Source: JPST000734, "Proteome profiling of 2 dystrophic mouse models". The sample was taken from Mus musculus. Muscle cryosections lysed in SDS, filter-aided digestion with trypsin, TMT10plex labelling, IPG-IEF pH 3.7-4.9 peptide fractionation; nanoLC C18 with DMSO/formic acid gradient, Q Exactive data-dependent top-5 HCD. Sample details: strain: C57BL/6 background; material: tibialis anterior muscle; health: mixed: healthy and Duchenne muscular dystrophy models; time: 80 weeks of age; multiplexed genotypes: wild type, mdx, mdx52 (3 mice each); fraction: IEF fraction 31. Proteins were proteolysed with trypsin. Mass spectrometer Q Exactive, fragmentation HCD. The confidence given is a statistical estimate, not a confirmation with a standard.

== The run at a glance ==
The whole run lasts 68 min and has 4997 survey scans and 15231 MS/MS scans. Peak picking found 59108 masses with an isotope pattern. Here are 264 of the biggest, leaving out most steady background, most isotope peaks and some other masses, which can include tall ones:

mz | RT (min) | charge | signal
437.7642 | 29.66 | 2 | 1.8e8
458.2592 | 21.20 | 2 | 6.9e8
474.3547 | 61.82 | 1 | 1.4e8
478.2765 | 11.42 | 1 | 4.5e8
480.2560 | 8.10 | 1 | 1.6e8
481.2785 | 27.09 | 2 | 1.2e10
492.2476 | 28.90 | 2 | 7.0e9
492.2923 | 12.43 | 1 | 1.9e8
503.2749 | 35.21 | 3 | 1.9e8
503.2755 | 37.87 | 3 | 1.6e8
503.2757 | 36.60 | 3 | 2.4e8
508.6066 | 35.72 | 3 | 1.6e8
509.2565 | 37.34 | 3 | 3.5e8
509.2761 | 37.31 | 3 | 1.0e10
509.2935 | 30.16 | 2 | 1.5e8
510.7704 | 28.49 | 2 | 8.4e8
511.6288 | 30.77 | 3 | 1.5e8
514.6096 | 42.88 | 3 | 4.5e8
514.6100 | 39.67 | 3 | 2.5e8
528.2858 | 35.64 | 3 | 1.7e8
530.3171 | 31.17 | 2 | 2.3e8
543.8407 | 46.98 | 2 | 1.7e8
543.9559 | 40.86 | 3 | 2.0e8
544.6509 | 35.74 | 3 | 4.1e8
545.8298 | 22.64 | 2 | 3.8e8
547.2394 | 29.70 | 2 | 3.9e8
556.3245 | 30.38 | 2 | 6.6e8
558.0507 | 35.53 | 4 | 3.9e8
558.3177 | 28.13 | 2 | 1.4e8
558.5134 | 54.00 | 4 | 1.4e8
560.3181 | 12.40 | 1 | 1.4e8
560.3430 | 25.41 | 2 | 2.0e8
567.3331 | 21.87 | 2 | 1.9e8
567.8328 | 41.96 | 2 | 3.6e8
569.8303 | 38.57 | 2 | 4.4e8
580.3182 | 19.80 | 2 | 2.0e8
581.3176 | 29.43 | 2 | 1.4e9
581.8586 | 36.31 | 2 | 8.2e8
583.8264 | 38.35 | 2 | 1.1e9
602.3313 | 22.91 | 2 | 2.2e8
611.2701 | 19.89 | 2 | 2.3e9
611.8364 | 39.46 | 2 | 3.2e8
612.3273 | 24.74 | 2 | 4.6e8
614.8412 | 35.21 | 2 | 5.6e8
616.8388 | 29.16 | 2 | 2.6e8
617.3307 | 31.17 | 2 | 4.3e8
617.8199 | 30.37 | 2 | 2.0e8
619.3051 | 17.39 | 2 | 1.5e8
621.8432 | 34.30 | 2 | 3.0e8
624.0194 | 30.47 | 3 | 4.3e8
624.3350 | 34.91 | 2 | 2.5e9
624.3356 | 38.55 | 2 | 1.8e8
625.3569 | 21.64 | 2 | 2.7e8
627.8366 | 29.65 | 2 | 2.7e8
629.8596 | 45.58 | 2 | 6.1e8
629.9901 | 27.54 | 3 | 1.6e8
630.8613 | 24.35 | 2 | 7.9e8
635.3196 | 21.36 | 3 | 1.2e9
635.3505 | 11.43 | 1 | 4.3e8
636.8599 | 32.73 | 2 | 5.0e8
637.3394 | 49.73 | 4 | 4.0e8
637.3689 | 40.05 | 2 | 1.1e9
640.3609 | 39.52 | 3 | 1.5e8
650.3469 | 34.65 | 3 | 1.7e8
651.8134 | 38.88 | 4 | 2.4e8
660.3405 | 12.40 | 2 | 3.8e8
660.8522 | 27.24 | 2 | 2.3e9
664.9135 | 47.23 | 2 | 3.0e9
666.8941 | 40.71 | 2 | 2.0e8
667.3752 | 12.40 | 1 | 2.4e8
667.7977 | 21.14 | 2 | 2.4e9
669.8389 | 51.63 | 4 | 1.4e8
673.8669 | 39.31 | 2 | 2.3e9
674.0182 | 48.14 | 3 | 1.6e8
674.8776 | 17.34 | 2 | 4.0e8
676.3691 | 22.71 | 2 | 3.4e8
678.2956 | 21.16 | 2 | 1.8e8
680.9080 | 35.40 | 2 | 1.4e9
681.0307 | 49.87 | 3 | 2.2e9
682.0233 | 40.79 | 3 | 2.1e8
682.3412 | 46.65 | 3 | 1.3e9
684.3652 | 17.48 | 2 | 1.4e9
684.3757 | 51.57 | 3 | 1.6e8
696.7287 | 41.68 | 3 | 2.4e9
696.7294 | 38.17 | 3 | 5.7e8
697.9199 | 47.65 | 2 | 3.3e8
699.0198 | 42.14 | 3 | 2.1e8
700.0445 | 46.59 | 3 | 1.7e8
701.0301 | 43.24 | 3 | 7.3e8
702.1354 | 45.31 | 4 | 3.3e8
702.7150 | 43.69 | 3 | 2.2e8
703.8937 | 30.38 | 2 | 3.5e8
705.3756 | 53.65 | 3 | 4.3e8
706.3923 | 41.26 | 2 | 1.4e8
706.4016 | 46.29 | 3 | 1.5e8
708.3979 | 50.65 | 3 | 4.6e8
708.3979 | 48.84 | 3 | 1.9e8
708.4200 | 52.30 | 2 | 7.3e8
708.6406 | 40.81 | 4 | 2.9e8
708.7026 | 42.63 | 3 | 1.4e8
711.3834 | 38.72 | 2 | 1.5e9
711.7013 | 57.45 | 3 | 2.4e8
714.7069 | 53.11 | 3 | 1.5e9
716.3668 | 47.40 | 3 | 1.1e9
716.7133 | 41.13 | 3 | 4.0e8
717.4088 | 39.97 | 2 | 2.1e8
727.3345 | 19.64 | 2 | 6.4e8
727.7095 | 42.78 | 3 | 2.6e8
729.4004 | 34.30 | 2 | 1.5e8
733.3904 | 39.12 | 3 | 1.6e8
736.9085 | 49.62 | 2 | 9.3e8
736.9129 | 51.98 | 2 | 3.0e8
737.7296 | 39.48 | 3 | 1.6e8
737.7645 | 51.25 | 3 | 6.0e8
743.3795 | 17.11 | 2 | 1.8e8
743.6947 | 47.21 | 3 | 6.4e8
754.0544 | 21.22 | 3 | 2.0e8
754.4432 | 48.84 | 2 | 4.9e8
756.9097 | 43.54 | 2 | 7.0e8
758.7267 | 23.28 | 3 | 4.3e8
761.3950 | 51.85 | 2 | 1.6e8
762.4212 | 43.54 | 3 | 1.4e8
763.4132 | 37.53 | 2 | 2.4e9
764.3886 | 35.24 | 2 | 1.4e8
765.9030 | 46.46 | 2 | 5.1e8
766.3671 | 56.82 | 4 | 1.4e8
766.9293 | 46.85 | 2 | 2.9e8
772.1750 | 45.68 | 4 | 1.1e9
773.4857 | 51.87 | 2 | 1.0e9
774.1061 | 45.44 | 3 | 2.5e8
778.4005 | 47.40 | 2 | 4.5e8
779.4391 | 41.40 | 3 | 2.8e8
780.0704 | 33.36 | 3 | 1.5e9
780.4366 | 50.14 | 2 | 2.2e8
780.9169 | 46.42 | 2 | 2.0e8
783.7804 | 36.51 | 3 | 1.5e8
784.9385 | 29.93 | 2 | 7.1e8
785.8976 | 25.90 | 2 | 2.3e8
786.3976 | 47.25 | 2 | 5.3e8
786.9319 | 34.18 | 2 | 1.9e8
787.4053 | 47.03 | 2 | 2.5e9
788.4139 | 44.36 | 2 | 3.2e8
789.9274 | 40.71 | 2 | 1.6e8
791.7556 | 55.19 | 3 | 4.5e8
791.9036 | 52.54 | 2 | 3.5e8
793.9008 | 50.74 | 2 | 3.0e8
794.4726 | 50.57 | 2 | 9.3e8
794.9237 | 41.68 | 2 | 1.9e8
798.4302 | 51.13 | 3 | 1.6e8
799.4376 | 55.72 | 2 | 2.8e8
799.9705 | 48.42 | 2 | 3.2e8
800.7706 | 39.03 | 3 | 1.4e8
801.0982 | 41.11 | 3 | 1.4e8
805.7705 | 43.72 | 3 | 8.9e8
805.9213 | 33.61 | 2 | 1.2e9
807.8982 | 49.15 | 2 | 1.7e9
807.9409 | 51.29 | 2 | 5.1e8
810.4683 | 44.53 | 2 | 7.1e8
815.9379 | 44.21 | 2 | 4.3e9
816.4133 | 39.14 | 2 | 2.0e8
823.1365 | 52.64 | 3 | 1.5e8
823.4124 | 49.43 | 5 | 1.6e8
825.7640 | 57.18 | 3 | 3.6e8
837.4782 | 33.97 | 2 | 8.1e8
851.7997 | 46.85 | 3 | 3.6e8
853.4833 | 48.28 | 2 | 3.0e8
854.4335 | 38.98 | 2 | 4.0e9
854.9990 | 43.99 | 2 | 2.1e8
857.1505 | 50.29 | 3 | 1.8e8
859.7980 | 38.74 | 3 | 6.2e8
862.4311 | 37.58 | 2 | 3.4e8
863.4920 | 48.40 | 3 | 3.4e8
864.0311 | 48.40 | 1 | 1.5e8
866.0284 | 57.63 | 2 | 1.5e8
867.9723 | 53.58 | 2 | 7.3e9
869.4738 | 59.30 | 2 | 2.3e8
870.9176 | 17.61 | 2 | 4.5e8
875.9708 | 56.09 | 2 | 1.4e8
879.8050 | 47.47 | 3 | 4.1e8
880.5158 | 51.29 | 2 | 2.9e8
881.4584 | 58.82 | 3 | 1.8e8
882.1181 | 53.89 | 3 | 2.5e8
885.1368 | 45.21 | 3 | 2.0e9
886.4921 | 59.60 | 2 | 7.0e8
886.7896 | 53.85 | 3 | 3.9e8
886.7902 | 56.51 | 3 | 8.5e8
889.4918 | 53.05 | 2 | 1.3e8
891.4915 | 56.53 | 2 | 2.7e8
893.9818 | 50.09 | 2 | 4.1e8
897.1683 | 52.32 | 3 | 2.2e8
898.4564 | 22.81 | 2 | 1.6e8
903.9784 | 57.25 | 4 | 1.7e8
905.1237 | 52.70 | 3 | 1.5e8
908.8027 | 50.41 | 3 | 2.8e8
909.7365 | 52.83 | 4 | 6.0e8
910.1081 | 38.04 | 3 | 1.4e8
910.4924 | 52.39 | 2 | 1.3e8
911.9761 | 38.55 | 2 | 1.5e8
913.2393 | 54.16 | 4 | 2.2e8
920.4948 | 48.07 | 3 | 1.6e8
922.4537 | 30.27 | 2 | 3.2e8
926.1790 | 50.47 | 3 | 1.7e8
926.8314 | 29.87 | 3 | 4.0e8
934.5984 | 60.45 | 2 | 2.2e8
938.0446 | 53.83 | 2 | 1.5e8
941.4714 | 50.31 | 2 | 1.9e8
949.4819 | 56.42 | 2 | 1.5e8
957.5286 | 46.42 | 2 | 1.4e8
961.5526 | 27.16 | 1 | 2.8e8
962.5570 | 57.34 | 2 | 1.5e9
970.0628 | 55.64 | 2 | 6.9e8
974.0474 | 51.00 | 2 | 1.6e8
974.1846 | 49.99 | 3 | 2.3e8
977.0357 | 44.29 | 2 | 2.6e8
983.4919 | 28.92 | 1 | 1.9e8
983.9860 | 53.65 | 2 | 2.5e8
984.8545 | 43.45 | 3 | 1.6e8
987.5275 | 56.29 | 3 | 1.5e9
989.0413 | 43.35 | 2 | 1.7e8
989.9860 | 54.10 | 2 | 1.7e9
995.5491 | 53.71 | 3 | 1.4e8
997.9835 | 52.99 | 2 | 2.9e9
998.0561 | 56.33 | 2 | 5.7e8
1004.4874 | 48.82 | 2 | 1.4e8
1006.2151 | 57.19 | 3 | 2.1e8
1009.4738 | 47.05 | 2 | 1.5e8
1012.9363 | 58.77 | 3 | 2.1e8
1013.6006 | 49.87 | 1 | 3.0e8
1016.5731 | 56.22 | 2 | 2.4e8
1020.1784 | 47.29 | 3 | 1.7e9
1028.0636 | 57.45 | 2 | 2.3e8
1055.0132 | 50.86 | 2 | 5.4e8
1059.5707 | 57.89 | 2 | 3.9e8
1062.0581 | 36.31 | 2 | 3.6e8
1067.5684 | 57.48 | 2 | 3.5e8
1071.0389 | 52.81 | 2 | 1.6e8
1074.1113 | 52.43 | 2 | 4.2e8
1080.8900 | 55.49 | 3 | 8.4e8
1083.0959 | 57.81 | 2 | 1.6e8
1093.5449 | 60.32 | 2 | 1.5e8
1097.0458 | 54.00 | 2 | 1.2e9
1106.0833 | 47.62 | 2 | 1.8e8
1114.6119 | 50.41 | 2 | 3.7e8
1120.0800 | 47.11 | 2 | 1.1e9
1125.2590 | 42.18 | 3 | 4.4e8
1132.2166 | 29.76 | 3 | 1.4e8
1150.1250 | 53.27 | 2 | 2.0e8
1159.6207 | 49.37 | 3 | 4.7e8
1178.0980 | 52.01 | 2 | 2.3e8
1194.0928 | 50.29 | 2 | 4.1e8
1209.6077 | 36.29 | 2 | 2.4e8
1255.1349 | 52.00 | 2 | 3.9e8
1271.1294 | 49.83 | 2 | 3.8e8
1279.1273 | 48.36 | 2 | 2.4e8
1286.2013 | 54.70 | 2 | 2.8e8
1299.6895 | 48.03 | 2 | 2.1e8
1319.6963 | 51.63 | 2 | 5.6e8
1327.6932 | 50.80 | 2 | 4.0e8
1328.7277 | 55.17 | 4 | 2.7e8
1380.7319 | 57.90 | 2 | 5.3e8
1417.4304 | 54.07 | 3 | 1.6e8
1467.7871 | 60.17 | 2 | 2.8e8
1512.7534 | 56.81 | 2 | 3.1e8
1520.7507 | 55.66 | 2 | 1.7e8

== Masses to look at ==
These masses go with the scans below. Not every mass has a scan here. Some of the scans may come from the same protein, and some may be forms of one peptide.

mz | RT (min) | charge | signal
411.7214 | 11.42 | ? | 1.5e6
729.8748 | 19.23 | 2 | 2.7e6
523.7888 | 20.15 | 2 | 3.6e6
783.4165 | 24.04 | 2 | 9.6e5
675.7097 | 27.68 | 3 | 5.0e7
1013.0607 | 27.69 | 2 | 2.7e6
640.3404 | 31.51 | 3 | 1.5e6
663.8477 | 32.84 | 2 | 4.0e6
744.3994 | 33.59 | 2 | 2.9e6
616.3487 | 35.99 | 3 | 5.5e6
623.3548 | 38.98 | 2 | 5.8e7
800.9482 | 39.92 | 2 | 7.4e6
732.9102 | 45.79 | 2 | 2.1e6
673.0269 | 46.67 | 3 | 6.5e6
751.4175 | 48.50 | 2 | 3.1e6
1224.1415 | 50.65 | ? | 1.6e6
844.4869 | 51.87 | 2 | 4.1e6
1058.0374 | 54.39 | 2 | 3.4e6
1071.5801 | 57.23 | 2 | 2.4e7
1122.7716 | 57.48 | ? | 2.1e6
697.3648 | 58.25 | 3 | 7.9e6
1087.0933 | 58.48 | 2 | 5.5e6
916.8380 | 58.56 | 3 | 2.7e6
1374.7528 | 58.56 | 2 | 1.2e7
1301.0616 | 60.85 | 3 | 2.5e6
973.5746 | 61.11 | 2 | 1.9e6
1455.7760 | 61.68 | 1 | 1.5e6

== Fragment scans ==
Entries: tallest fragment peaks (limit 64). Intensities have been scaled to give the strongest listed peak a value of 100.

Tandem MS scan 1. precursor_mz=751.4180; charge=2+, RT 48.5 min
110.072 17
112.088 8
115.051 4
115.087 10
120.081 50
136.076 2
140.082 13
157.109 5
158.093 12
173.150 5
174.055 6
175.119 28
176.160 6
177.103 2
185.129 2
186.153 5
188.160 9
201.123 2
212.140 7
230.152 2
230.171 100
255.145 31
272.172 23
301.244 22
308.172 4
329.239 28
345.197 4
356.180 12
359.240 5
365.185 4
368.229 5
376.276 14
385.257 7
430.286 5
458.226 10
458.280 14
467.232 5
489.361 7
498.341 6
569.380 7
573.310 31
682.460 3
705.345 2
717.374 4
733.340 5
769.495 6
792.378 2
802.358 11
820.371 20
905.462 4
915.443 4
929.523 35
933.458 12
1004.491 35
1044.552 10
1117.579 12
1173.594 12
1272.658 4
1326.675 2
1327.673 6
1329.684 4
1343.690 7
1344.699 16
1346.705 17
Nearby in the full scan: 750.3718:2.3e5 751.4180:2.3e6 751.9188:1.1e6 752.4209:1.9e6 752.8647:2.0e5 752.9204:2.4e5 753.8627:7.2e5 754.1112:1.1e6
Best match: (+229.16)-VEDC(+57.02)SIALLPR
Probability: 99%
Could also be: nothing close
Fragment annotation:
- Imm-R-NH3, 112.088
- y1-H2O, 157.109
- y1-NH3, 158.093
- y1, 175.119
- internal IA, 185.129
- internal SI, 201.123
- intact tag, 230.171
- y2-NH3, 255.145
- y2, 272.172
- a1, 301.244
- b1, 329.239
- y3-NH3, 368.229
- y3, 385.257
- a2, 430.286
- b2, 458.280
- y4, 498.341
- y5, 569.380
- b3, 573.310
- y6, 682.460
- a4, 705.345
- b4, 733.340
- y7, 769.495
- a5, 792.378
- b5-H2O, 802.358
- b5, 820.371
- a6, 905.462
- b6-H2O, 915.443
- y8, 929.523
- b6, 933.458
- b7, 1004.491
- y9, 1044.552
- b8, 1117.579
- y10, 1173.594

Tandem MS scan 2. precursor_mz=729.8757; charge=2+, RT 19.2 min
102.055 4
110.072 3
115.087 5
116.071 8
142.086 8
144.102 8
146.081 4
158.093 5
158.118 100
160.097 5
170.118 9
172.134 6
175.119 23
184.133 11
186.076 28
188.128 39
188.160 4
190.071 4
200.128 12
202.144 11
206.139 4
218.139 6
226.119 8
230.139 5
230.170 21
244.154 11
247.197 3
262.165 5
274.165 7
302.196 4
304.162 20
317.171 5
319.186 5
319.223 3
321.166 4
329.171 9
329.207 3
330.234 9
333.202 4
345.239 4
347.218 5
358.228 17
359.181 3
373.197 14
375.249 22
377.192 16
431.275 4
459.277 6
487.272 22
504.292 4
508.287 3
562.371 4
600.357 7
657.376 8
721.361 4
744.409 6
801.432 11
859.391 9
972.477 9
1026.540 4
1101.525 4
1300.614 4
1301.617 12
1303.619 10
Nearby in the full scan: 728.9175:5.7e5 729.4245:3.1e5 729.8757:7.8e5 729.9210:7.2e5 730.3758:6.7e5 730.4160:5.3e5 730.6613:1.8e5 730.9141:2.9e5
Best match: (+229.16)-QELGSGPQEER
Probability: 99%
Could also be: nothing close
Fragment annotation:
- Imm-E, 102.055
- y1-NH3, 158.093
- y1, 175.119
- intact tag, 230.170
- y2, 304.162
- a1, 330.234
- b1, 358.228
- a2, 459.277
- b2, 487.272
- b3, 600.357
- b4, 657.376
- parent-NH3²⁺, 721.361
- b5, 744.409
- b6, 801.432
- y8, 859.391
- y9, 972.477
- b8, 1026.540
- y10, 1101.525

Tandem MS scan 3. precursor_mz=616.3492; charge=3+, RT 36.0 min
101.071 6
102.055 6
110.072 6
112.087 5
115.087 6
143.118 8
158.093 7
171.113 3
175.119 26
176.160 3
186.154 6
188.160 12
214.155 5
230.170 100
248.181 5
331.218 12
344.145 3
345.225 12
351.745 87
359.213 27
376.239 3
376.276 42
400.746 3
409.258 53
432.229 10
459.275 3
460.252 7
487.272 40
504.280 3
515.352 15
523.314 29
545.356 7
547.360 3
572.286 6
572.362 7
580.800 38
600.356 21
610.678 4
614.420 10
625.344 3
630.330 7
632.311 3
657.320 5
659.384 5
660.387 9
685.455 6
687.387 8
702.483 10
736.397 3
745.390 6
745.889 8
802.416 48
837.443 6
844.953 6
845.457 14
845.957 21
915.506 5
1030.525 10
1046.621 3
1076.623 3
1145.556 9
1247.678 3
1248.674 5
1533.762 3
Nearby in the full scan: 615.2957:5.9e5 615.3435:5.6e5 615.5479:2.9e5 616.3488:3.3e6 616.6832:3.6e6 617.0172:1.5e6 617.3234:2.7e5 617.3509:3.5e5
Best match: (+229.16)-EQISDIDDAVRK(+229.16)
Probability: 99%
Could also be: nothing close
Fragment annotation:
- Imm-Q, 101.071
- Imm-E, 102.055
- Imm-R-NH3, 112.087
- internal AV-CO, 143.118
- internal AV, 171.113
- intact tag, 230.170
- a1, 331.218
- internal DID, 344.145
- y4²⁺, 351.745
- b1, 359.213
- y1, 376.276
- y5-NH3²⁺, 400.746
- y5²⁺, 409.258
- a2, 459.275
- b2, 487.272
- y2-NH3, 515.352
- y7²⁺, 523.314
- a3, 572.362
- b3, 600.356
- parent-NH3³⁺, 610.678
- y3-NH3, 614.420
- y4-NH3, 685.455
- b4, 687.387
- y4, 702.483
- b5, 802.416
- b6, 915.506
- b7, 1030.525
- b8, 1145.556
- y9, 1247.678

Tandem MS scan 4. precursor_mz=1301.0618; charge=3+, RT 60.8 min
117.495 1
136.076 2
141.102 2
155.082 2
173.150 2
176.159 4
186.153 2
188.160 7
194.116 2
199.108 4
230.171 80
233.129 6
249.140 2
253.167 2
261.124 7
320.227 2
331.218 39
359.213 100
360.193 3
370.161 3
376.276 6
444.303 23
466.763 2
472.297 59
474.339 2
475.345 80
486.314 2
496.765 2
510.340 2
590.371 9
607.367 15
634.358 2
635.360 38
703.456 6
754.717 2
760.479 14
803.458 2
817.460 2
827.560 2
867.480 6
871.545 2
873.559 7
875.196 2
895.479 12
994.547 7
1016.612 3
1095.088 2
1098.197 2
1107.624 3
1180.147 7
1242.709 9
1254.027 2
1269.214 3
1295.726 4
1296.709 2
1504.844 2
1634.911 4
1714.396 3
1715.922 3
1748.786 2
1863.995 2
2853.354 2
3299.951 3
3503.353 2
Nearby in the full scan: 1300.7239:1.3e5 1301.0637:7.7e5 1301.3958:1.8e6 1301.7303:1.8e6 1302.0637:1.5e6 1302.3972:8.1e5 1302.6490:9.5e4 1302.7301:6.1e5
Best match: (+229.16)-EIYPYVIQELRPTLNELGISTPEE(+14.02)LGLDK(+229.16)V
Probability: 80%
Could also be: (+229.16)-EIYPYVIQELRPTLNELGISTPE(+14.02)ELGLDK(+229.16)V, probability 5%
Fragment annotation, taking the likeliest candidate:
- Imm-Y, 136.076
- internal PT, 199.108
- intact tag, 230.171
- internal YP-CO, 233.129
- internal YP, 261.124
- a1, 331.218
- b1, 359.213
- internal PYV, 360.193
- internal PEE(+14.02), 370.161
- a2, 444.303
- b2, 472.297
- y2, 475.345
- y3, 590.371
- a3, 607.367
- b3, 635.360
- y4, 703.456
- y5, 760.479
- b11²⁺, 817.460
- a5, 867.480
- y6, 873.559
- b5, 895.479
- b6, 994.547
- y7, 1016.612
- b7, 1107.624
- y9, 1242.709
- y21²⁺, 1269.214

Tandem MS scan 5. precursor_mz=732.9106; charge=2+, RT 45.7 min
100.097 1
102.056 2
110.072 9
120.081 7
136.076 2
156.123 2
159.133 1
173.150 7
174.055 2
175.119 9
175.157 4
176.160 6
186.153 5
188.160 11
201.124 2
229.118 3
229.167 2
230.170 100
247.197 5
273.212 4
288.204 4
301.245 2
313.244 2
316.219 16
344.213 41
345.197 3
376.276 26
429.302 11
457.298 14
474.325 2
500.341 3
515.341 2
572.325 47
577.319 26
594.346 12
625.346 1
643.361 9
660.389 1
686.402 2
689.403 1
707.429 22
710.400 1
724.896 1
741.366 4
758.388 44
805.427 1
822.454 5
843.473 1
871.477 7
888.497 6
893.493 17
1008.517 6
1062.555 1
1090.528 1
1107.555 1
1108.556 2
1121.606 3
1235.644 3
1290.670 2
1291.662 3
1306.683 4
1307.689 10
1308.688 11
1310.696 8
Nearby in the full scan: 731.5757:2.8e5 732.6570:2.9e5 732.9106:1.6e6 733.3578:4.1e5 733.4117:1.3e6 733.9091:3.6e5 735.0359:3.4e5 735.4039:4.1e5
Best match: (+229.16)-NLDADIW(+31.99)K(+229.16)
Probability: 90%
Could also be: nothing close
Fragment annotation:
- internal LD-CO, 201.124
- internal LD, 229.118
- intact tag, 230.170
- a1, 316.219
- b1, 344.213
- y1, 376.276
- a2, 429.302
- b2, 457.298
- b3, 572.325
- y2-NH3, 577.319
- y2, 594.346
- b4-H2O, 625.346
- b4, 643.361
- y3, 707.429
- b5-NH3, 741.366
- b5, 758.388
- y4-NH3, 805.427
- y4, 822.454
- a6, 843.473
- b6, 871.477
- y5, 893.493
- y6, 1008.517
- y7, 1121.606

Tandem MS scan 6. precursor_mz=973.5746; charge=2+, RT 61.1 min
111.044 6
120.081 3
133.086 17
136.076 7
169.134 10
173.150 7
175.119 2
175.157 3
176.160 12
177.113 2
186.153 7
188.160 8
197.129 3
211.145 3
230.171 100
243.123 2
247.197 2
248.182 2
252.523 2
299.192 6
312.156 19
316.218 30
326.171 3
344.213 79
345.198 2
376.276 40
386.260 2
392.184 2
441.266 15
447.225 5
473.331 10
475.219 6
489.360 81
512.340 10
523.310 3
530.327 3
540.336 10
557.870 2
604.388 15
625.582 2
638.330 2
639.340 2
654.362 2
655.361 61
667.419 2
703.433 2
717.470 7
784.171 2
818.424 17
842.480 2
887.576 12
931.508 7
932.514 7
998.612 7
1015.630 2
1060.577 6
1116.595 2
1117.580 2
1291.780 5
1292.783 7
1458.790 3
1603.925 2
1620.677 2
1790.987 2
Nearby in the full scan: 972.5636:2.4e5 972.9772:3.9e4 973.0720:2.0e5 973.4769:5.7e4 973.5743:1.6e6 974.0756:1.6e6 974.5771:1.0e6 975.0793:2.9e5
Best match: (+229.16)-NPVDYIQGLLDLK(+229.16)
Probability: 99%
Could also be: nothing close
Fragment annotation:
- Imm-Y, 136.076
- internal PV-CO, 169.134
- internal PV, 197.129
- intact tag, 230.171
- internal PVD, 312.156
- a1, 316.218
- b1, 344.213
- y1, 376.276
- internal DYI, 392.184
- b2, 441.266
- internal PVDY, 475.219
- y2, 489.360
- a3, 512.340
- b3-NH3, 523.310
- b3, 540.336
- y3, 604.388
- b4-NH3, 638.330
- b4, 655.361
- y4, 717.470
- b5, 818.424
- y6, 887.576
- b6, 931.508
- b6 M+1, 932.514
- y7-NH3, 998.612
- y7, 1015.630
- b8, 1116.595
- y9, 1291.780
- y9 M+1, 1292.783

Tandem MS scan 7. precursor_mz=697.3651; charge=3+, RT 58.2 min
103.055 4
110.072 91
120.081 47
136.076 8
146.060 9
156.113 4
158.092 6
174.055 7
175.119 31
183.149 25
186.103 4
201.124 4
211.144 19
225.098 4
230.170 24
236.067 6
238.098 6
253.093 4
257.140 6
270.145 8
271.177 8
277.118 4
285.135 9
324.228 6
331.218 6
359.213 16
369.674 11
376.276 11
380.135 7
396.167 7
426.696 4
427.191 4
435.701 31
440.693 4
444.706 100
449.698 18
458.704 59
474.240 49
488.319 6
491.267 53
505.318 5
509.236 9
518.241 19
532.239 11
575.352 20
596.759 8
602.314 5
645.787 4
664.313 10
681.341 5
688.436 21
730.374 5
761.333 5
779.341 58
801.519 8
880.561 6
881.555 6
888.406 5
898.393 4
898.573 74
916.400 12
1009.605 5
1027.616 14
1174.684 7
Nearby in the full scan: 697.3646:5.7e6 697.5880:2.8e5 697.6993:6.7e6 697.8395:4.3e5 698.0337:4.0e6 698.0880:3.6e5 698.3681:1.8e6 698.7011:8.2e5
Best match: (+229.16)-EDW(+3.99)DHFEPLLSSLLR
Probability: 90%
Could also be: nothing close
Fragment annotation:
- Imm-H, 110.072
- Imm-F, 120.081
- y1-NH3, 158.092
- y1, 175.119
- internal PL-CO, 183.149
- internal LS, 201.124
- internal PL, 211.144
- internal DH-CO, 225.098
- intact tag, 230.170
- internal DH, 253.093
- internal HF-CO, 257.140
- y2-NH3, 271.177
- internal FE, 277.118
- internal HF, 285.135
- internal PLL, 324.228
- a1, 331.218
- b1, 359.213
- b5-H2O²⁺, 449.698
- b5²⁺, 458.704
- b2, 474.240
- y4, 488.319
- b6²⁺, 532.239
- y5, 575.352
- b7²⁺, 596.759
- b3, 664.313
- y6, 688.436
- b4-H2O, 761.333
- b4, 779.341
- y7, 801.519
- y8-H2O, 880.561
- a5, 888.406
- b5-H2O, 898.393
- y8, 898.573
- b5, 916.400
- y9-H2O, 1009.605
- y9, 1027.616
- y10, 1174.684

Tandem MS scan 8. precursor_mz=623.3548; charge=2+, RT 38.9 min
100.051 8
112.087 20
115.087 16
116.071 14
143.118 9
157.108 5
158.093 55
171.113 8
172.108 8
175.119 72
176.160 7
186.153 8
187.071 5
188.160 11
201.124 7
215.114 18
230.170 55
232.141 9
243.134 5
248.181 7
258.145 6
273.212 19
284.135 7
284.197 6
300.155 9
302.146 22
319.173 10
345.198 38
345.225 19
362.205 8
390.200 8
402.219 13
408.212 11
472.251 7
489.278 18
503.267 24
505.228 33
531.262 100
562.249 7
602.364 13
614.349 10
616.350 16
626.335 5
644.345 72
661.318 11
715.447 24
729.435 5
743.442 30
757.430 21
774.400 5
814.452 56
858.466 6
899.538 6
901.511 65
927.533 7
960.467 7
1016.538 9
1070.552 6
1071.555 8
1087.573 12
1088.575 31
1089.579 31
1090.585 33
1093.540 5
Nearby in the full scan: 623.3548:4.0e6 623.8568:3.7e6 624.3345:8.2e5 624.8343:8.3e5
Best match: (+229.16)-DGEIIGLSGR
Probability: 99%
Could also be: nothing close
Fragment annotation:
- Imm-R-NH3, 112.087
- internal IG-CO, 143.118
- y1-H2O, 157.108
- y1-NH3, 158.093
- internal IG, 171.113
- y1, 175.119
- internal GE, 187.071
- internal LS, 201.124
- y2-NH3, 215.114
- intact tag, 230.170
- y2, 232.141
- internal EI, 243.134
- internal GLS, 258.145
- internal IIG, 284.197
- internal GEI, 300.155
- y3-NH3, 302.146
- y3, 319.173
- b1, 345.198
- b2, 402.219
- y5-NH3, 472.251
- y5, 489.278
- a3, 503.267
- b3, 531.262
- y6, 602.364
- parent-H2O²⁺, 614.349
- a4, 616.350
- b4-H2O, 626.335
- b4, 644.345
- y7, 715.447
- a5, 729.435
- b5, 757.430
- b6, 814.452
- a7, 899.538
- y9, 901.511
- b7, 927.533

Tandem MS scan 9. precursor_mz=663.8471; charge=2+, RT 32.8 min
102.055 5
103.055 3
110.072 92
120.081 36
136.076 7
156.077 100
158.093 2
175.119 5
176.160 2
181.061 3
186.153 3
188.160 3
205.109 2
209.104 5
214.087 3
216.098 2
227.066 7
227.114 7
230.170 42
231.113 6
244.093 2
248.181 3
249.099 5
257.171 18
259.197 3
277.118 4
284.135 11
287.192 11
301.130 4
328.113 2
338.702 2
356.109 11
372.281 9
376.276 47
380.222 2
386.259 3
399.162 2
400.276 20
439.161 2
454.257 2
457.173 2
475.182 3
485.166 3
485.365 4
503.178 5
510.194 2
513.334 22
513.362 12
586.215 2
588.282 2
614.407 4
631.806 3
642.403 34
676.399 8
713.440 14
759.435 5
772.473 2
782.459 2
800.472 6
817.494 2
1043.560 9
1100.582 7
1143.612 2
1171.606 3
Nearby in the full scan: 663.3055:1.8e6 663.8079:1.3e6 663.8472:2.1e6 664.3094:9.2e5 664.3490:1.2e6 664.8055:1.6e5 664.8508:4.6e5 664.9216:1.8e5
Best match: (+229.16)-GLLEASQDGAH
Probability: 99%
Could also be: nothing close
Fragment annotation:
- Imm-E, 102.055
- Imm-H, 110.072
- y1, 156.077
- y2-H2O, 209.104
- internal SQ, 216.098
- y2, 227.114
- intact tag, 230.170
- internal QD, 244.093
- a1, 259.197
- y3, 284.135
- b1, 287.192
- a2, 372.281
- y4, 399.162
- b2, 400.276
- a3, 485.365
- y5-NH3, 510.194
- b3, 513.362
- a4, 614.407
- b4, 642.403
- b5, 713.440
- a6, 772.473
- b6-H2O, 782.459
- b6, 800.472
- b8, 1043.560
- b9, 1100.582
- b10, 1171.606

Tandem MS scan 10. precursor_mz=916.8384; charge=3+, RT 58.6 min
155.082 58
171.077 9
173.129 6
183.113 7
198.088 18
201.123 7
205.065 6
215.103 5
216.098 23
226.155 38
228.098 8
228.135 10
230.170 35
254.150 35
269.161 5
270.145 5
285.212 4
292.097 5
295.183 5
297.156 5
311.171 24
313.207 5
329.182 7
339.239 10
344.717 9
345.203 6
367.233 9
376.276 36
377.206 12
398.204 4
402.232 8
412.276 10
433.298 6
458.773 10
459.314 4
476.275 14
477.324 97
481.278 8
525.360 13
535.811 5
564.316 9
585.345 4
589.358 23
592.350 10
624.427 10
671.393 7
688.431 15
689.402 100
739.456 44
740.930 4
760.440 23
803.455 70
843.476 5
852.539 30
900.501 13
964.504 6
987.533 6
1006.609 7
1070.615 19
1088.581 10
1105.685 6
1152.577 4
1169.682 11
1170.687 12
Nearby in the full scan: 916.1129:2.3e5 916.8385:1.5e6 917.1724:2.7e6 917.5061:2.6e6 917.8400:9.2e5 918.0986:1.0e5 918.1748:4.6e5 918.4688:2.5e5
Best match: (+229.16)-M(+15.99)VLVDLPGVINTVTSGM(+15.99)APDTK(+229.16)
Probability: 99%
Could also be: nothing close
Fragment annotation:
- internal PG, 155.082
- internal TV-CO, 173.129
- internal TV-H2O, 183.113
- internal NT-H2O, 198.088
- internal TV, 201.123
- internal GM(+15.99), 205.065
- internal VD, 215.103
- internal NT, 216.098
- internal IN, 228.135
- intact tag, 230.170
- internal PGV, 254.150
- internal SGM(+15.99), 292.097
- internal INT-H2O, 311.171
- internal INT, 329.182
- y4²⁺, 345.203
- internal LPGV, 367.233
- y1, 376.276
- b1, 377.206
- b2-CH4SO, 412.276
- y2-H2O, 459.314
- b2, 476.275
- y2, 477.324
- internal PGVIN, 481.278
- b3-CH4SO, 525.360
- b3, 589.358
- y3, 592.350
- b4-CH4SO, 624.427
- y4-H2O, 671.393
- b4, 688.431
- y4, 689.402
- b5-CH4SO, 739.456
- y5, 760.440
- b5, 803.455
- y6-CH4SO, 843.476
- b6-CH4SO, 852.539
- y7-CH4SO, 900.501
- y7, 964.504
- y8-CH4SO, 987.533
- b8-CH4SO, 1006.609
- b8, 1070.615
- y9-CH4SO, 1088.581
- b9-CH4SO, 1105.685
- y9, 1152.577
- b9, 1169.682
- b9 M+1, 1170.687

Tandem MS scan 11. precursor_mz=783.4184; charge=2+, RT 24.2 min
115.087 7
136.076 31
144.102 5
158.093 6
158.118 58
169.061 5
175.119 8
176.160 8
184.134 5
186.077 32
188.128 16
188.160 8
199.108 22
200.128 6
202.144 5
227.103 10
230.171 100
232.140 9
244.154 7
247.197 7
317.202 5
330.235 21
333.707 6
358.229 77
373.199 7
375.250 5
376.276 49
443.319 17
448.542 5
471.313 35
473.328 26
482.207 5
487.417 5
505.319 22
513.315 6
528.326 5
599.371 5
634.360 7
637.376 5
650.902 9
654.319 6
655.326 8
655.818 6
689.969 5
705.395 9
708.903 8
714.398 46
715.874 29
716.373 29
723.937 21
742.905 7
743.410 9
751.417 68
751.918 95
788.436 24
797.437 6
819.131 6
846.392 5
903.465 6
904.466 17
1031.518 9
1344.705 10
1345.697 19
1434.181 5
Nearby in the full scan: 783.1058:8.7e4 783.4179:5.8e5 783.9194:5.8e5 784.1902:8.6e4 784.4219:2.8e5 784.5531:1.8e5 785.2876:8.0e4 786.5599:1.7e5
Best match: (+229.16)-QIQDM(+15.99)AEEK(+229.16)
Probability: 99%
Could also be: nothing close
Fragment annotation:
- intact tag, 230.171
- a1, 330.235
- b1, 358.229
- y1, 376.276
- a2, 443.319
- b2, 471.313
- y2, 505.319
- b3, 599.371
- y3, 634.360
- y4, 705.395
- b4, 714.398
- parent-CH4SO²⁺, 751.417
- parent-CH4SO²⁺ M+1, 751.918
- y5-CH4SO, 788.436
- b5-CH4SO, 797.437
- y6-CH4SO, 903.465
- y7-CH4SO, 1031.518

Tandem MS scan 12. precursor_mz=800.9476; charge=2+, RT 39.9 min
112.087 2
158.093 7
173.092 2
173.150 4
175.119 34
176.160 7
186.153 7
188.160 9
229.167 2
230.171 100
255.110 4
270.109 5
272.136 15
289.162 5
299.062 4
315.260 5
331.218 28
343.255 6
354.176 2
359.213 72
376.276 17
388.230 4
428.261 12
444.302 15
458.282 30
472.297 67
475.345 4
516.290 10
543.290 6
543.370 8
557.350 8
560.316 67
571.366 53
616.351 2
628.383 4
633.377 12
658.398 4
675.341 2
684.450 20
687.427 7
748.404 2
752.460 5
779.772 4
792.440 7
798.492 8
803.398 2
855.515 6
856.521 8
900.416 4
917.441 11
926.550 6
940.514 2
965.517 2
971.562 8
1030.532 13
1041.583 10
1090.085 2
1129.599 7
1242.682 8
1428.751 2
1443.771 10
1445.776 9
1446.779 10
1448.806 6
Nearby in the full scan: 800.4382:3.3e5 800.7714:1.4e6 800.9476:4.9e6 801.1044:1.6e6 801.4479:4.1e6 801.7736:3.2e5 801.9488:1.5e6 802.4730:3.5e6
Best match: (+229.16)-ELVLNGADTAVNR
Probability: 99%
Could also be: nothing close
Fragment annotation:
- Imm-R-NH3, 112.087
- y1-NH3, 158.093
- internal TA, 173.092
- y1, 175.119
- intact tag, 230.171
- y2-NH3, 272.136
- y2, 289.162
- a1, 331.218
- b1, 359.213
- y3, 388.230
- a2, 444.302
- b2, 472.297
- y5-NH3, 543.290
- a3, 543.370
- y5, 560.316
- b3, 571.366
- y6, 675.341
- b4, 684.450
- parent-NH3²⁺, 792.440
- b5, 798.492
- y8, 803.398
- b6, 855.515
- y9-NH3, 900.416
- y9, 917.441
- b7, 926.550
- y10, 1030.532
- b8, 1041.583
- y11, 1129.599
- y12, 1242.682

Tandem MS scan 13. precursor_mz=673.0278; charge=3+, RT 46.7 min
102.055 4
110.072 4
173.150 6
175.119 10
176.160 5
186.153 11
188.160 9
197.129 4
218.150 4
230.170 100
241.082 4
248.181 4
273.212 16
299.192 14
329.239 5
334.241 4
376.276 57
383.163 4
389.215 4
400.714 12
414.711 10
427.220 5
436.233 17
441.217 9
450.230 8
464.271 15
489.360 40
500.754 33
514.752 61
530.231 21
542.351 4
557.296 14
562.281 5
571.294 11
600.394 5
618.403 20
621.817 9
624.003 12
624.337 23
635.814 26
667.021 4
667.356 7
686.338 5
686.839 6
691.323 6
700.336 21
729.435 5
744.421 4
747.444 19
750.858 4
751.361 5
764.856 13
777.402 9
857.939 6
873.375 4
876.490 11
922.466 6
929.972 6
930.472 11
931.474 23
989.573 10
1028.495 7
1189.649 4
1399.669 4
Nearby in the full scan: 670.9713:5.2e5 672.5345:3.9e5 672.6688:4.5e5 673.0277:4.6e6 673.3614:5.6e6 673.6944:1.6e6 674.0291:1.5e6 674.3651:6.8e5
Best match: (+229.16)-LSFADLFSC(+57.02)EELK(+229.16)
Probability: 75%
Could also be: nothing close
Fragment annotation:
- Imm-E, 102.055
- intact tag, 230.170
- y1, 376.276
- y2, 489.360
- y7-H2O²⁺, 562.281
- y7²⁺, 571.294
- y3-H2O, 600.394
- y3, 618.403
- parent-H2O³⁺, 667.021
- parent-NH3³⁺, 667.356
- y4-H2O, 729.435
- y4, 747.444
- b10, 1399.669

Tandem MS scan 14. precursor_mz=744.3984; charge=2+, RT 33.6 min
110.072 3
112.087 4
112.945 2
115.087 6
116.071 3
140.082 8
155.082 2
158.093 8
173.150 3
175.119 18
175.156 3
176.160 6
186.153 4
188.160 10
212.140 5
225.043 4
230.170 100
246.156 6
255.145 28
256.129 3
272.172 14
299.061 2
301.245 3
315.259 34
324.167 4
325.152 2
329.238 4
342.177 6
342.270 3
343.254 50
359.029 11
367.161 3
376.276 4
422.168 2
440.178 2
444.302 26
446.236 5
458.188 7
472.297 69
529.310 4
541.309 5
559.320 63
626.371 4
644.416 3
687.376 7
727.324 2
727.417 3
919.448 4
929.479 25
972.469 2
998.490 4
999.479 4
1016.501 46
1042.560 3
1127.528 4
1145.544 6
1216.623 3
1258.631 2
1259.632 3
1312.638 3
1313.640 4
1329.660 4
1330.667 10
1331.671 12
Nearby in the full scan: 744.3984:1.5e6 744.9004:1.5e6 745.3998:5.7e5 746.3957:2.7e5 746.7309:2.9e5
Best match: (+229.16)-LEPGTSDLSSPR
Probability: 99%
Could also be: nothing close
Fragment annotation:
- Imm-R-NH3, 112.087
- internal PG, 155.082
- y1-NH3, 158.093
- y1, 175.119
- intact tag, 230.170
- y2-NH3, 255.145
- internal PGT, 256.129
- y2, 272.172
- a1, 315.259
- y3-NH3, 342.177
- b1, 343.254
- a2, 444.302
- y4, 446.236
- internal PGTSD, 458.188
- b2, 472.297
- y5-H2O, 541.309
- y5, 559.320
- b4, 626.371
- b5, 727.417
- y9, 919.448
- b7, 929.479
- y10-H2O, 998.490
- y10-NH3, 999.479
- y10, 1016.501
- b8, 1042.560
- y11-H2O, 1127.528
- y11, 1145.544
- b10, 1216.623

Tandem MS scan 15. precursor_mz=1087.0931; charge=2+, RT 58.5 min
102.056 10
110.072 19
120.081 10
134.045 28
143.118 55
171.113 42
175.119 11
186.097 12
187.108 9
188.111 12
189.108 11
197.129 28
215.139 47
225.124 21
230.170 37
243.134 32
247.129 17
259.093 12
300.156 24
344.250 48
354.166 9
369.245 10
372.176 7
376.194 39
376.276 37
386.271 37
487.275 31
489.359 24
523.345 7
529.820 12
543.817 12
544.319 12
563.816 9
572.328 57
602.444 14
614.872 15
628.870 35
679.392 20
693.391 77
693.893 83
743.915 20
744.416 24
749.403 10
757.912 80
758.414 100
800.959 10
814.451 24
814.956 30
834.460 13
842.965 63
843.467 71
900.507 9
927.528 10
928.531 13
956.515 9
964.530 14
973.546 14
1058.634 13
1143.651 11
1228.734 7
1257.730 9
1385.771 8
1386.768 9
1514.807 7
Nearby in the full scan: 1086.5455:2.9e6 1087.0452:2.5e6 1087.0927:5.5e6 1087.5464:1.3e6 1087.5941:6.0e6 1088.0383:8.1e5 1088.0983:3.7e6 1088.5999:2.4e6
Best match: (+229.16)-RPFTQNLGLEELGIELD
Probability: 99%
Could also be: nothing close
Fragment annotation:
- Imm-E, 102.056
- Imm-F, 120.081
- y1, 134.045
- intact tag, 230.170
- y2, 247.129
- internal GLE, 300.156
- internal LEE-H2O, 354.166
- internal LEE, 372.176
- b1, 386.271
- b8-NH3²⁺, 563.816
- b8²⁺, 572.328
- b9²⁺, 628.870
- b10²⁺, 693.391
- b10²⁺ M+1, 693.893
- b11-NH3²⁺, 749.403
- b11²⁺, 757.912
- b11²⁺ M+1, 758.414
- b12²⁺, 814.451
- b12²⁺ M+1, 814.956
- b13-NH3²⁺, 834.460
- b13²⁺, 842.965
- b13²⁺ M+1, 843.467
- b6-NH3, 956.515
- b6, 973.546
- b8, 1143.651
- b10, 1385.771
- b10 M+1, 1386.768
- b11, 1514.807

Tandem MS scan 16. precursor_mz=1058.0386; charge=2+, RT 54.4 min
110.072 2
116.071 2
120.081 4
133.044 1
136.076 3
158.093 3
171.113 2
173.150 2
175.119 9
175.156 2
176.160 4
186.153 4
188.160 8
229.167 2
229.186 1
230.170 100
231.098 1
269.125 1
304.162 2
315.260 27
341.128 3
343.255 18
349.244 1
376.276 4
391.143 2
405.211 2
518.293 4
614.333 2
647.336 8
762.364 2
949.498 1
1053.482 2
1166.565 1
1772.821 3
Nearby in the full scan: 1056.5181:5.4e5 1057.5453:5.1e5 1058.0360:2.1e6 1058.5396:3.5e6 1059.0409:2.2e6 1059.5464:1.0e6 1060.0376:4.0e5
Best match: (+229.16)-IPTC(+57.02)FTLYQDEITER
Probability: 99%
Could also be: nothing close
Fragment annotation:
- Imm-F, 120.081
- Imm-C(cam), 133.044
- Imm-Y, 136.076
- y1-NH3, 158.093
- y1, 175.119
- intact tag, 230.170
- y2, 304.162
- a1, 315.260
- b1, 343.255
- y3, 405.211
- y4, 518.293
- y5, 647.336
- y6, 762.364
- b6, 949.498
- y8, 1053.482
- y9, 1166.565
- y14, 1772.821

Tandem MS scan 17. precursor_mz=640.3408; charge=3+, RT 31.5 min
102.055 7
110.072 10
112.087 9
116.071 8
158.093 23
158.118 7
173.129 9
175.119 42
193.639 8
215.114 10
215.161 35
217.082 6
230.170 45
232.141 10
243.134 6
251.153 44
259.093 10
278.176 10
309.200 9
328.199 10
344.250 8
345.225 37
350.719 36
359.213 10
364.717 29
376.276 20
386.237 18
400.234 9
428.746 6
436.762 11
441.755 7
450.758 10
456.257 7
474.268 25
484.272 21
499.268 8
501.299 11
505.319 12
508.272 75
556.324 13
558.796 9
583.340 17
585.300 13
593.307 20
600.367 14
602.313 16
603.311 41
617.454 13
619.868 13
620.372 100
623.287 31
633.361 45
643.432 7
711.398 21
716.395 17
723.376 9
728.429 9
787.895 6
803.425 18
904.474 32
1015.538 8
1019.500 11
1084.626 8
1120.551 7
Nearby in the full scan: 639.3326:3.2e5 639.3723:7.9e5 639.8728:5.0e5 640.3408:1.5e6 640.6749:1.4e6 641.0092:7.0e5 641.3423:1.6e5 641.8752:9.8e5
Best match: (+229.16)-RDVQATDTSIEELGR
Probability: 99%
Could also be: nothing close
Fragment annotation:
- Imm-E, 102.055
- Imm-R-NH3, 112.087
- y1-NH3, 158.093
- y1, 175.119
- b1²⁺, 193.639
- y2-NH3, 215.114
- internal TD, 217.082
- intact tag, 230.170
- y2, 232.141
- internal IE, 243.134
- b2²⁺, 251.153
- internal EE, 259.093
- y3-NH3, 328.199
- y3, 345.225
- b4²⁺, 364.717
- b5²⁺, 400.234
- b6-H2O²⁺, 441.755
- b6²⁺, 450.758
- y4-H2O, 456.257
- y4, 474.268
- b2-NH3, 484.272
- b7-H2O²⁺, 499.268
- b2, 501.299
- b7²⁺, 508.272
- b8²⁺, 558.796
- b3-NH3, 583.340
- y5-H2O, 585.300
- b9-H2O²⁺, 593.307
- b3, 600.367
- b9²⁺, 602.313
- y5, 603.311
- b4-NH3, 711.398
- y6, 716.395
- b11²⁺, 723.376
- b4, 728.429
- b12²⁺, 787.895
- y7, 803.425
- y8, 904.474
- b7, 1015.538
- y9, 1019.500
- y10, 1120.551

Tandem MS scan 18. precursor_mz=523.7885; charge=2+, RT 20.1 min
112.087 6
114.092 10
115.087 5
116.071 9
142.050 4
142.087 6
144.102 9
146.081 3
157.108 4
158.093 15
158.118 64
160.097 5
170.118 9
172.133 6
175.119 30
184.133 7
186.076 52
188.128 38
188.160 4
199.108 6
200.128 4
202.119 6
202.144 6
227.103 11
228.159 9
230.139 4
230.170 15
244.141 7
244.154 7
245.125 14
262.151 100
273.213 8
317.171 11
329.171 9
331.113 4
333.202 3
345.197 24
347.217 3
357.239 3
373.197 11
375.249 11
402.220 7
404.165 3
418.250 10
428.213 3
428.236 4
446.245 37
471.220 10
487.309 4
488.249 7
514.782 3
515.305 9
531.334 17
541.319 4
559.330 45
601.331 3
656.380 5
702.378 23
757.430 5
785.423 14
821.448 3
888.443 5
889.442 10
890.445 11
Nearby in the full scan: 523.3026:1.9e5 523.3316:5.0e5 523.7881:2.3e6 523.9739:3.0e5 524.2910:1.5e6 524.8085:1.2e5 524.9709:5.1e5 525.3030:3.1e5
Best match: (+229.16)-DTLPESR
Probability: 99%
Could also be: nothing close
Fragment annotation:
- Imm-R-NH3, 112.087
- y1-H2O, 157.108
- y1-NH3, 158.093
- y1, 175.119
- internal PE-CO, 199.108
- internal PE, 227.103
- intact tag, 230.170
- y2-H2O, 244.141
- y2-NH3, 245.125
- y2, 262.151
- b1, 345.197
- a2, 418.250
- b2-H2O, 428.236
- b2, 446.245
- y4-NH3, 471.220
- y4, 488.249
- parent-H2O²⁺, 514.782
- a3, 531.334
- b3-H2O, 541.319
- b3, 559.330
- y5, 601.331
- b4, 656.380
- y6, 702.378
- a5, 757.430
- b5, 785.423

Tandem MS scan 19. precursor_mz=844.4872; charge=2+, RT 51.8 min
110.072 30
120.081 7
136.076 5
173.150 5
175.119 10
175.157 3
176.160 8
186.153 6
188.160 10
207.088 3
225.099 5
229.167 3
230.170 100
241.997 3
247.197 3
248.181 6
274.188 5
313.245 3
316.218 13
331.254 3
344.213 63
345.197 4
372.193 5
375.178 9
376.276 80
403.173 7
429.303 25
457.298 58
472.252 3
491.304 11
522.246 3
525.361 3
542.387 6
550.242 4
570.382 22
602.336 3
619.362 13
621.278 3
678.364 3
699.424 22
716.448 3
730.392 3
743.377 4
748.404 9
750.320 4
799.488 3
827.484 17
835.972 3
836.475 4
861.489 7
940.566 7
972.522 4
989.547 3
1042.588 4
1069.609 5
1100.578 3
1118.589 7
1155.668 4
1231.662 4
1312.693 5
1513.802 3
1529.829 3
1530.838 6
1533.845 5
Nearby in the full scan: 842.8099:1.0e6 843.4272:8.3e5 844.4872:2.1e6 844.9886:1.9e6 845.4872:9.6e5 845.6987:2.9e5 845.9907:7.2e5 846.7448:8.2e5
Best match: (+229.16)-NLIEQLEQDK(+229.16)
Probability: 99%
Could also be: nothing close
Fragment annotation:
- intact tag, 230.170
- a1, 316.218
- b1, 344.213
- y1, 376.276
- a2, 429.303
- b2, 457.298
- y2, 491.304
- a3, 542.387
- b3, 570.382
- y3-NH3, 602.336
- y3, 619.362
- b4, 699.424
- y4-H2O, 730.392
- y4, 748.404
- a5, 799.488
- b5, 827.484
- parent-NH3²⁺, 835.972
- parent-NH3²⁺ M+1, 836.475
- y5, 861.489
- b6, 940.566
- y6-NH3, 972.522
- y6, 989.547
- b7, 1069.609
- y7-H2O, 1100.578
- y7, 1118.589
- b9, 1312.693

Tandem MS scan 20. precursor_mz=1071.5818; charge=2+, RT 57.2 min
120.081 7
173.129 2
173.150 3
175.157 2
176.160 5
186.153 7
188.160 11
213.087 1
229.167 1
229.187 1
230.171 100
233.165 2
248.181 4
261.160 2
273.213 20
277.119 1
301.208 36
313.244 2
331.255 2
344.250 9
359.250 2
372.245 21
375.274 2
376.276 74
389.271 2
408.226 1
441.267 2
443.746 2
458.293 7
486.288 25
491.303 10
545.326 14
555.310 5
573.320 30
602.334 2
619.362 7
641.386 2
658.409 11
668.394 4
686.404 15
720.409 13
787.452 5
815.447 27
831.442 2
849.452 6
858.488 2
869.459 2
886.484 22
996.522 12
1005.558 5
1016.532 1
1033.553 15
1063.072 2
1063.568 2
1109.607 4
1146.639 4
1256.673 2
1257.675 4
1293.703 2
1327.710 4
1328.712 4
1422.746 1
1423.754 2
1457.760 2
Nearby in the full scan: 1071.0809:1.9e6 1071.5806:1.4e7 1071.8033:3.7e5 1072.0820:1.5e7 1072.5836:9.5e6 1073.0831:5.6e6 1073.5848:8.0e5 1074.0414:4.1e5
Best match: (+229.16)-AANSLEAFIFETQDK(+229.16)
Probability: 99%
Could also be: nothing close
Fragment annotation:
- Imm-F, 120.081
- intact tag, 230.171
- internal FI-CO, 233.165
- internal FI, 261.160
- a1, 273.213
- internal FE, 277.119
- b1, 301.208
- a2, 344.250
- y1-NH3, 359.250
- b2, 372.245
- y1, 376.276
- internal FIF, 408.226
- a3, 458.293
- b3, 486.288
- y2, 491.303
- a4, 545.326
- y7²⁺, 555.310
- b4, 573.320
- y3-NH3, 602.334
- y3, 619.362
- a5, 658.409
- b5-H2O, 668.394
- b5, 686.404
- y4, 720.409
- a6, 787.452
- b6, 815.447
- y5-H2O, 831.442
- y5, 849.452
- a7, 858.488
- b7-NH3, 869.459
- b7, 886.484
- y6, 996.522
- a8, 1005.558
- b8-NH3, 1016.532
- b8, 1033.553
- parent-NH3²⁺, 1063.072
- parent-NH3²⁺ M+1, 1063.568
- y7, 1109.607
- b9, 1146.639
- y8, 1256.673
- b10, 1293.703
- y9, 1327.710
- y9 M+1, 1328.712
- b11, 1422.746
- b11 M+1, 1423.754

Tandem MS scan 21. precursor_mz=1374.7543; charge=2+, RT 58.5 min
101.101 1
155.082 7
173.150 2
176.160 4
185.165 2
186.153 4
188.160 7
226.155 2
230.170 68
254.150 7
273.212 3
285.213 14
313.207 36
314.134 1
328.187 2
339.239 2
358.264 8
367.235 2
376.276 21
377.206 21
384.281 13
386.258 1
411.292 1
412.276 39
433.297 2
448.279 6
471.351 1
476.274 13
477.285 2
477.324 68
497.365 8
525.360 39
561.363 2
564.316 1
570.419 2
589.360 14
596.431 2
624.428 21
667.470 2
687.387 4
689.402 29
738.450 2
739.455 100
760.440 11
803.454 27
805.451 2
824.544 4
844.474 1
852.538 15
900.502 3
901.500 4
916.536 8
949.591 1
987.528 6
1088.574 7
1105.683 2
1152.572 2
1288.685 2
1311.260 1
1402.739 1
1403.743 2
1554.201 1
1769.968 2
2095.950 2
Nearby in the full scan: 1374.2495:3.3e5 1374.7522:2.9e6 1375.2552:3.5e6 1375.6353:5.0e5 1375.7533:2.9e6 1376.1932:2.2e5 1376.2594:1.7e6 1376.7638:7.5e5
Same neutral mass as scan 10, at another charge and at about the same time. The peaks in common include that scan's b2, b3, b5, y1, y2, y4, y5 and y9.
Best match: (+229.16)-M(+15.99)VLVDLPGVINTVTSGM(+15.99)APDTK(+229.16)
Probability: 90%
Could also be: nothing close
Fragment annotation:
- intact tag, 230.170
- internal PGV, 254.150
- internal PDT, 314.134
- internal LVD, 328.187
- y1-H2O, 358.264
- internal LPGV, 367.235
- y1, 376.276
- b1, 377.206
- b2-CH4SO, 412.276
- a2, 448.279
- b2, 476.274
- y2, 477.324
- b3-CH4SO, 525.360
- a3, 561.363
- b3, 589.360
- b4-CH4SO, 624.428
- y4, 689.402
- b5-CH4SO, 739.455
- y5, 760.440
- b5, 803.454
- b6-CH4SO, 852.538
- y7-CH4SO, 900.502
- b6, 916.536
- b7-CH4SO, 949.591
- y8-CH4SO, 987.528
- y9-CH4SO, 1088.574
- b9-CH4SO, 1105.683
- y9, 1152.572
- y12-CH4SO, 1402.739
- y12-CH4SO M+1, 1403.743

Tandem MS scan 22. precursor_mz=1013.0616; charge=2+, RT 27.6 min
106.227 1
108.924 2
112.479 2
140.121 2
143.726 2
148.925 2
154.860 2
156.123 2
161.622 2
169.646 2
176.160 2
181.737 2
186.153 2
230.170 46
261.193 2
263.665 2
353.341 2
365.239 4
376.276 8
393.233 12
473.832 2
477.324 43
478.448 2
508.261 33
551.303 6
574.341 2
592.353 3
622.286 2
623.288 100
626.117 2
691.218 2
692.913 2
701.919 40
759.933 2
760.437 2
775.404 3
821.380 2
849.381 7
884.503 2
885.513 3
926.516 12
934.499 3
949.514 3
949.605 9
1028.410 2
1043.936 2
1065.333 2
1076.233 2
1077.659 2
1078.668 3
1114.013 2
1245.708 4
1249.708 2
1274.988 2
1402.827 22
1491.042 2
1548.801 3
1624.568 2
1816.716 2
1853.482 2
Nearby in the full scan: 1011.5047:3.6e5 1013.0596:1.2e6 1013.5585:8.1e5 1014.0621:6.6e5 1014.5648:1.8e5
Best match: (+229.16)-YDDPEVQK(+229.16)DTK(+229.16)
Probability: 99%
Could also be: nothing close
Fragment annotation:
- intact tag, 230.170
- a1, 365.239
- y1, 376.276
- b1, 393.233
- y2, 477.324
- b2, 508.261
- y3-H2O, 574.341
- y3, 592.353
- b3, 623.288
- y8-H2O²⁺, 692.913
- y8²⁺, 701.919
- b5, 849.381
- internal PEVQK(+229.16)D, 926.516
- y4, 949.605
- y5, 1077.659
- y8, 1402.827
- b9, 1548.801

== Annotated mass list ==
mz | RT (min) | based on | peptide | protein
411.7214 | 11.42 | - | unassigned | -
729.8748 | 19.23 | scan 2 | (+229.16)-QELGSGPQEER | Rilp
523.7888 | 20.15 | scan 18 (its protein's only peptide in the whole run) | (+229.16)-DTLPESR | C3 (rests on one peptide)
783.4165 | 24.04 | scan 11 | (+229.16)-QIQDM(+15.99)AEEK(+229.16) | Erc1
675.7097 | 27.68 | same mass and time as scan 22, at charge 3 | (+229.16)-YDDPEVQK(+229.16)DTK(+229.16) | Hspa9
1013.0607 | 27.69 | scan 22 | (+229.16)-YDDPEVQK(+229.16)DTK(+229.16) | Hspa9
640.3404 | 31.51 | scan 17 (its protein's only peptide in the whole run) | (+229.16)-RDVQATDTSIEELGR | Stoml2 (rests on one peptide)
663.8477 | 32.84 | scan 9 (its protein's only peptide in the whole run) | (+229.16)-GLLEASQDGAH | Hhatl (rests on one peptide)
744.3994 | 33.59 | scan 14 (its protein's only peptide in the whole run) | (+229.16)-LEPGTSDLSSPR | Ppp1r3a (rests on one peptide)
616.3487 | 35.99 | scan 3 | (+229.16)-EQISDIDDAVRK(+229.16) | Sub1
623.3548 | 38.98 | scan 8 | (+229.16)-DGEIIGLSGR | Tpp2
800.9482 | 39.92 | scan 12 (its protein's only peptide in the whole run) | (+229.16)-ELVLNGADTAVNR | Herc4 (rests on one peptide)
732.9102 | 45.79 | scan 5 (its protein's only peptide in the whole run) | (+229.16)-NLDADIW(+31.99)K(+229.16) | Ubr4 (rests on one peptide)
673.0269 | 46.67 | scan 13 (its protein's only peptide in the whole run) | (+229.16)-LSFADLFSC(+57.02)EELK(+229.16) (uncertain) | Kbtbd2, if the peptide is right (rests on one peptide)
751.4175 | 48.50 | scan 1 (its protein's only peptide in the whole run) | (+229.16)-VEDC(+57.02)SIALLPR | Ptprm (rests on one peptide)
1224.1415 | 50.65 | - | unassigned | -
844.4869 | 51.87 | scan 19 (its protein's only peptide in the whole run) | (+229.16)-NLIEQLEQDK(+229.16) | Golga4 (rests on one peptide)
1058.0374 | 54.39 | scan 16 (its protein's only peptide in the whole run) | (+229.16)-IPTC(+57.02)FTLYQDEITER | Atg5 (rests on one peptide)
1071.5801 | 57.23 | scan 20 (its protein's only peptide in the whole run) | (+229.16)-AANSLEAFIFETQDK(+229.16) | Hyou1 (rests on one peptide)
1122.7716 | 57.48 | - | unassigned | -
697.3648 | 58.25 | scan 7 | (+229.16)-EDW(+3.99)DHFEPLLSSLLR | Pdpr
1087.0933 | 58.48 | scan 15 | (+229.16)-RPFTQNLGLEELGIELD | Dld
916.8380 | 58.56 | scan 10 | (+229.16)-M(+15.99)VLVDLPGVINTVTSGM(+15.99)APDTK(+229.16) | Opa1
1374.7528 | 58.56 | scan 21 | (+229.16)-M(+15.99)VLVDLPGVINTVTSGM(+15.99)APDTK(+229.16) | Opa1
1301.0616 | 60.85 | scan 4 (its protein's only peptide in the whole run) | (+229.16)-EIYPYVIQELRPTLNELGISTPEE(+14.02)LGLDK(+229.16)V (site uncertain) | Cox5a (rests on one peptide)
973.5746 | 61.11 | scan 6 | (+229.16)-NPVDYIQGLLDLK(+229.16) | Cul3
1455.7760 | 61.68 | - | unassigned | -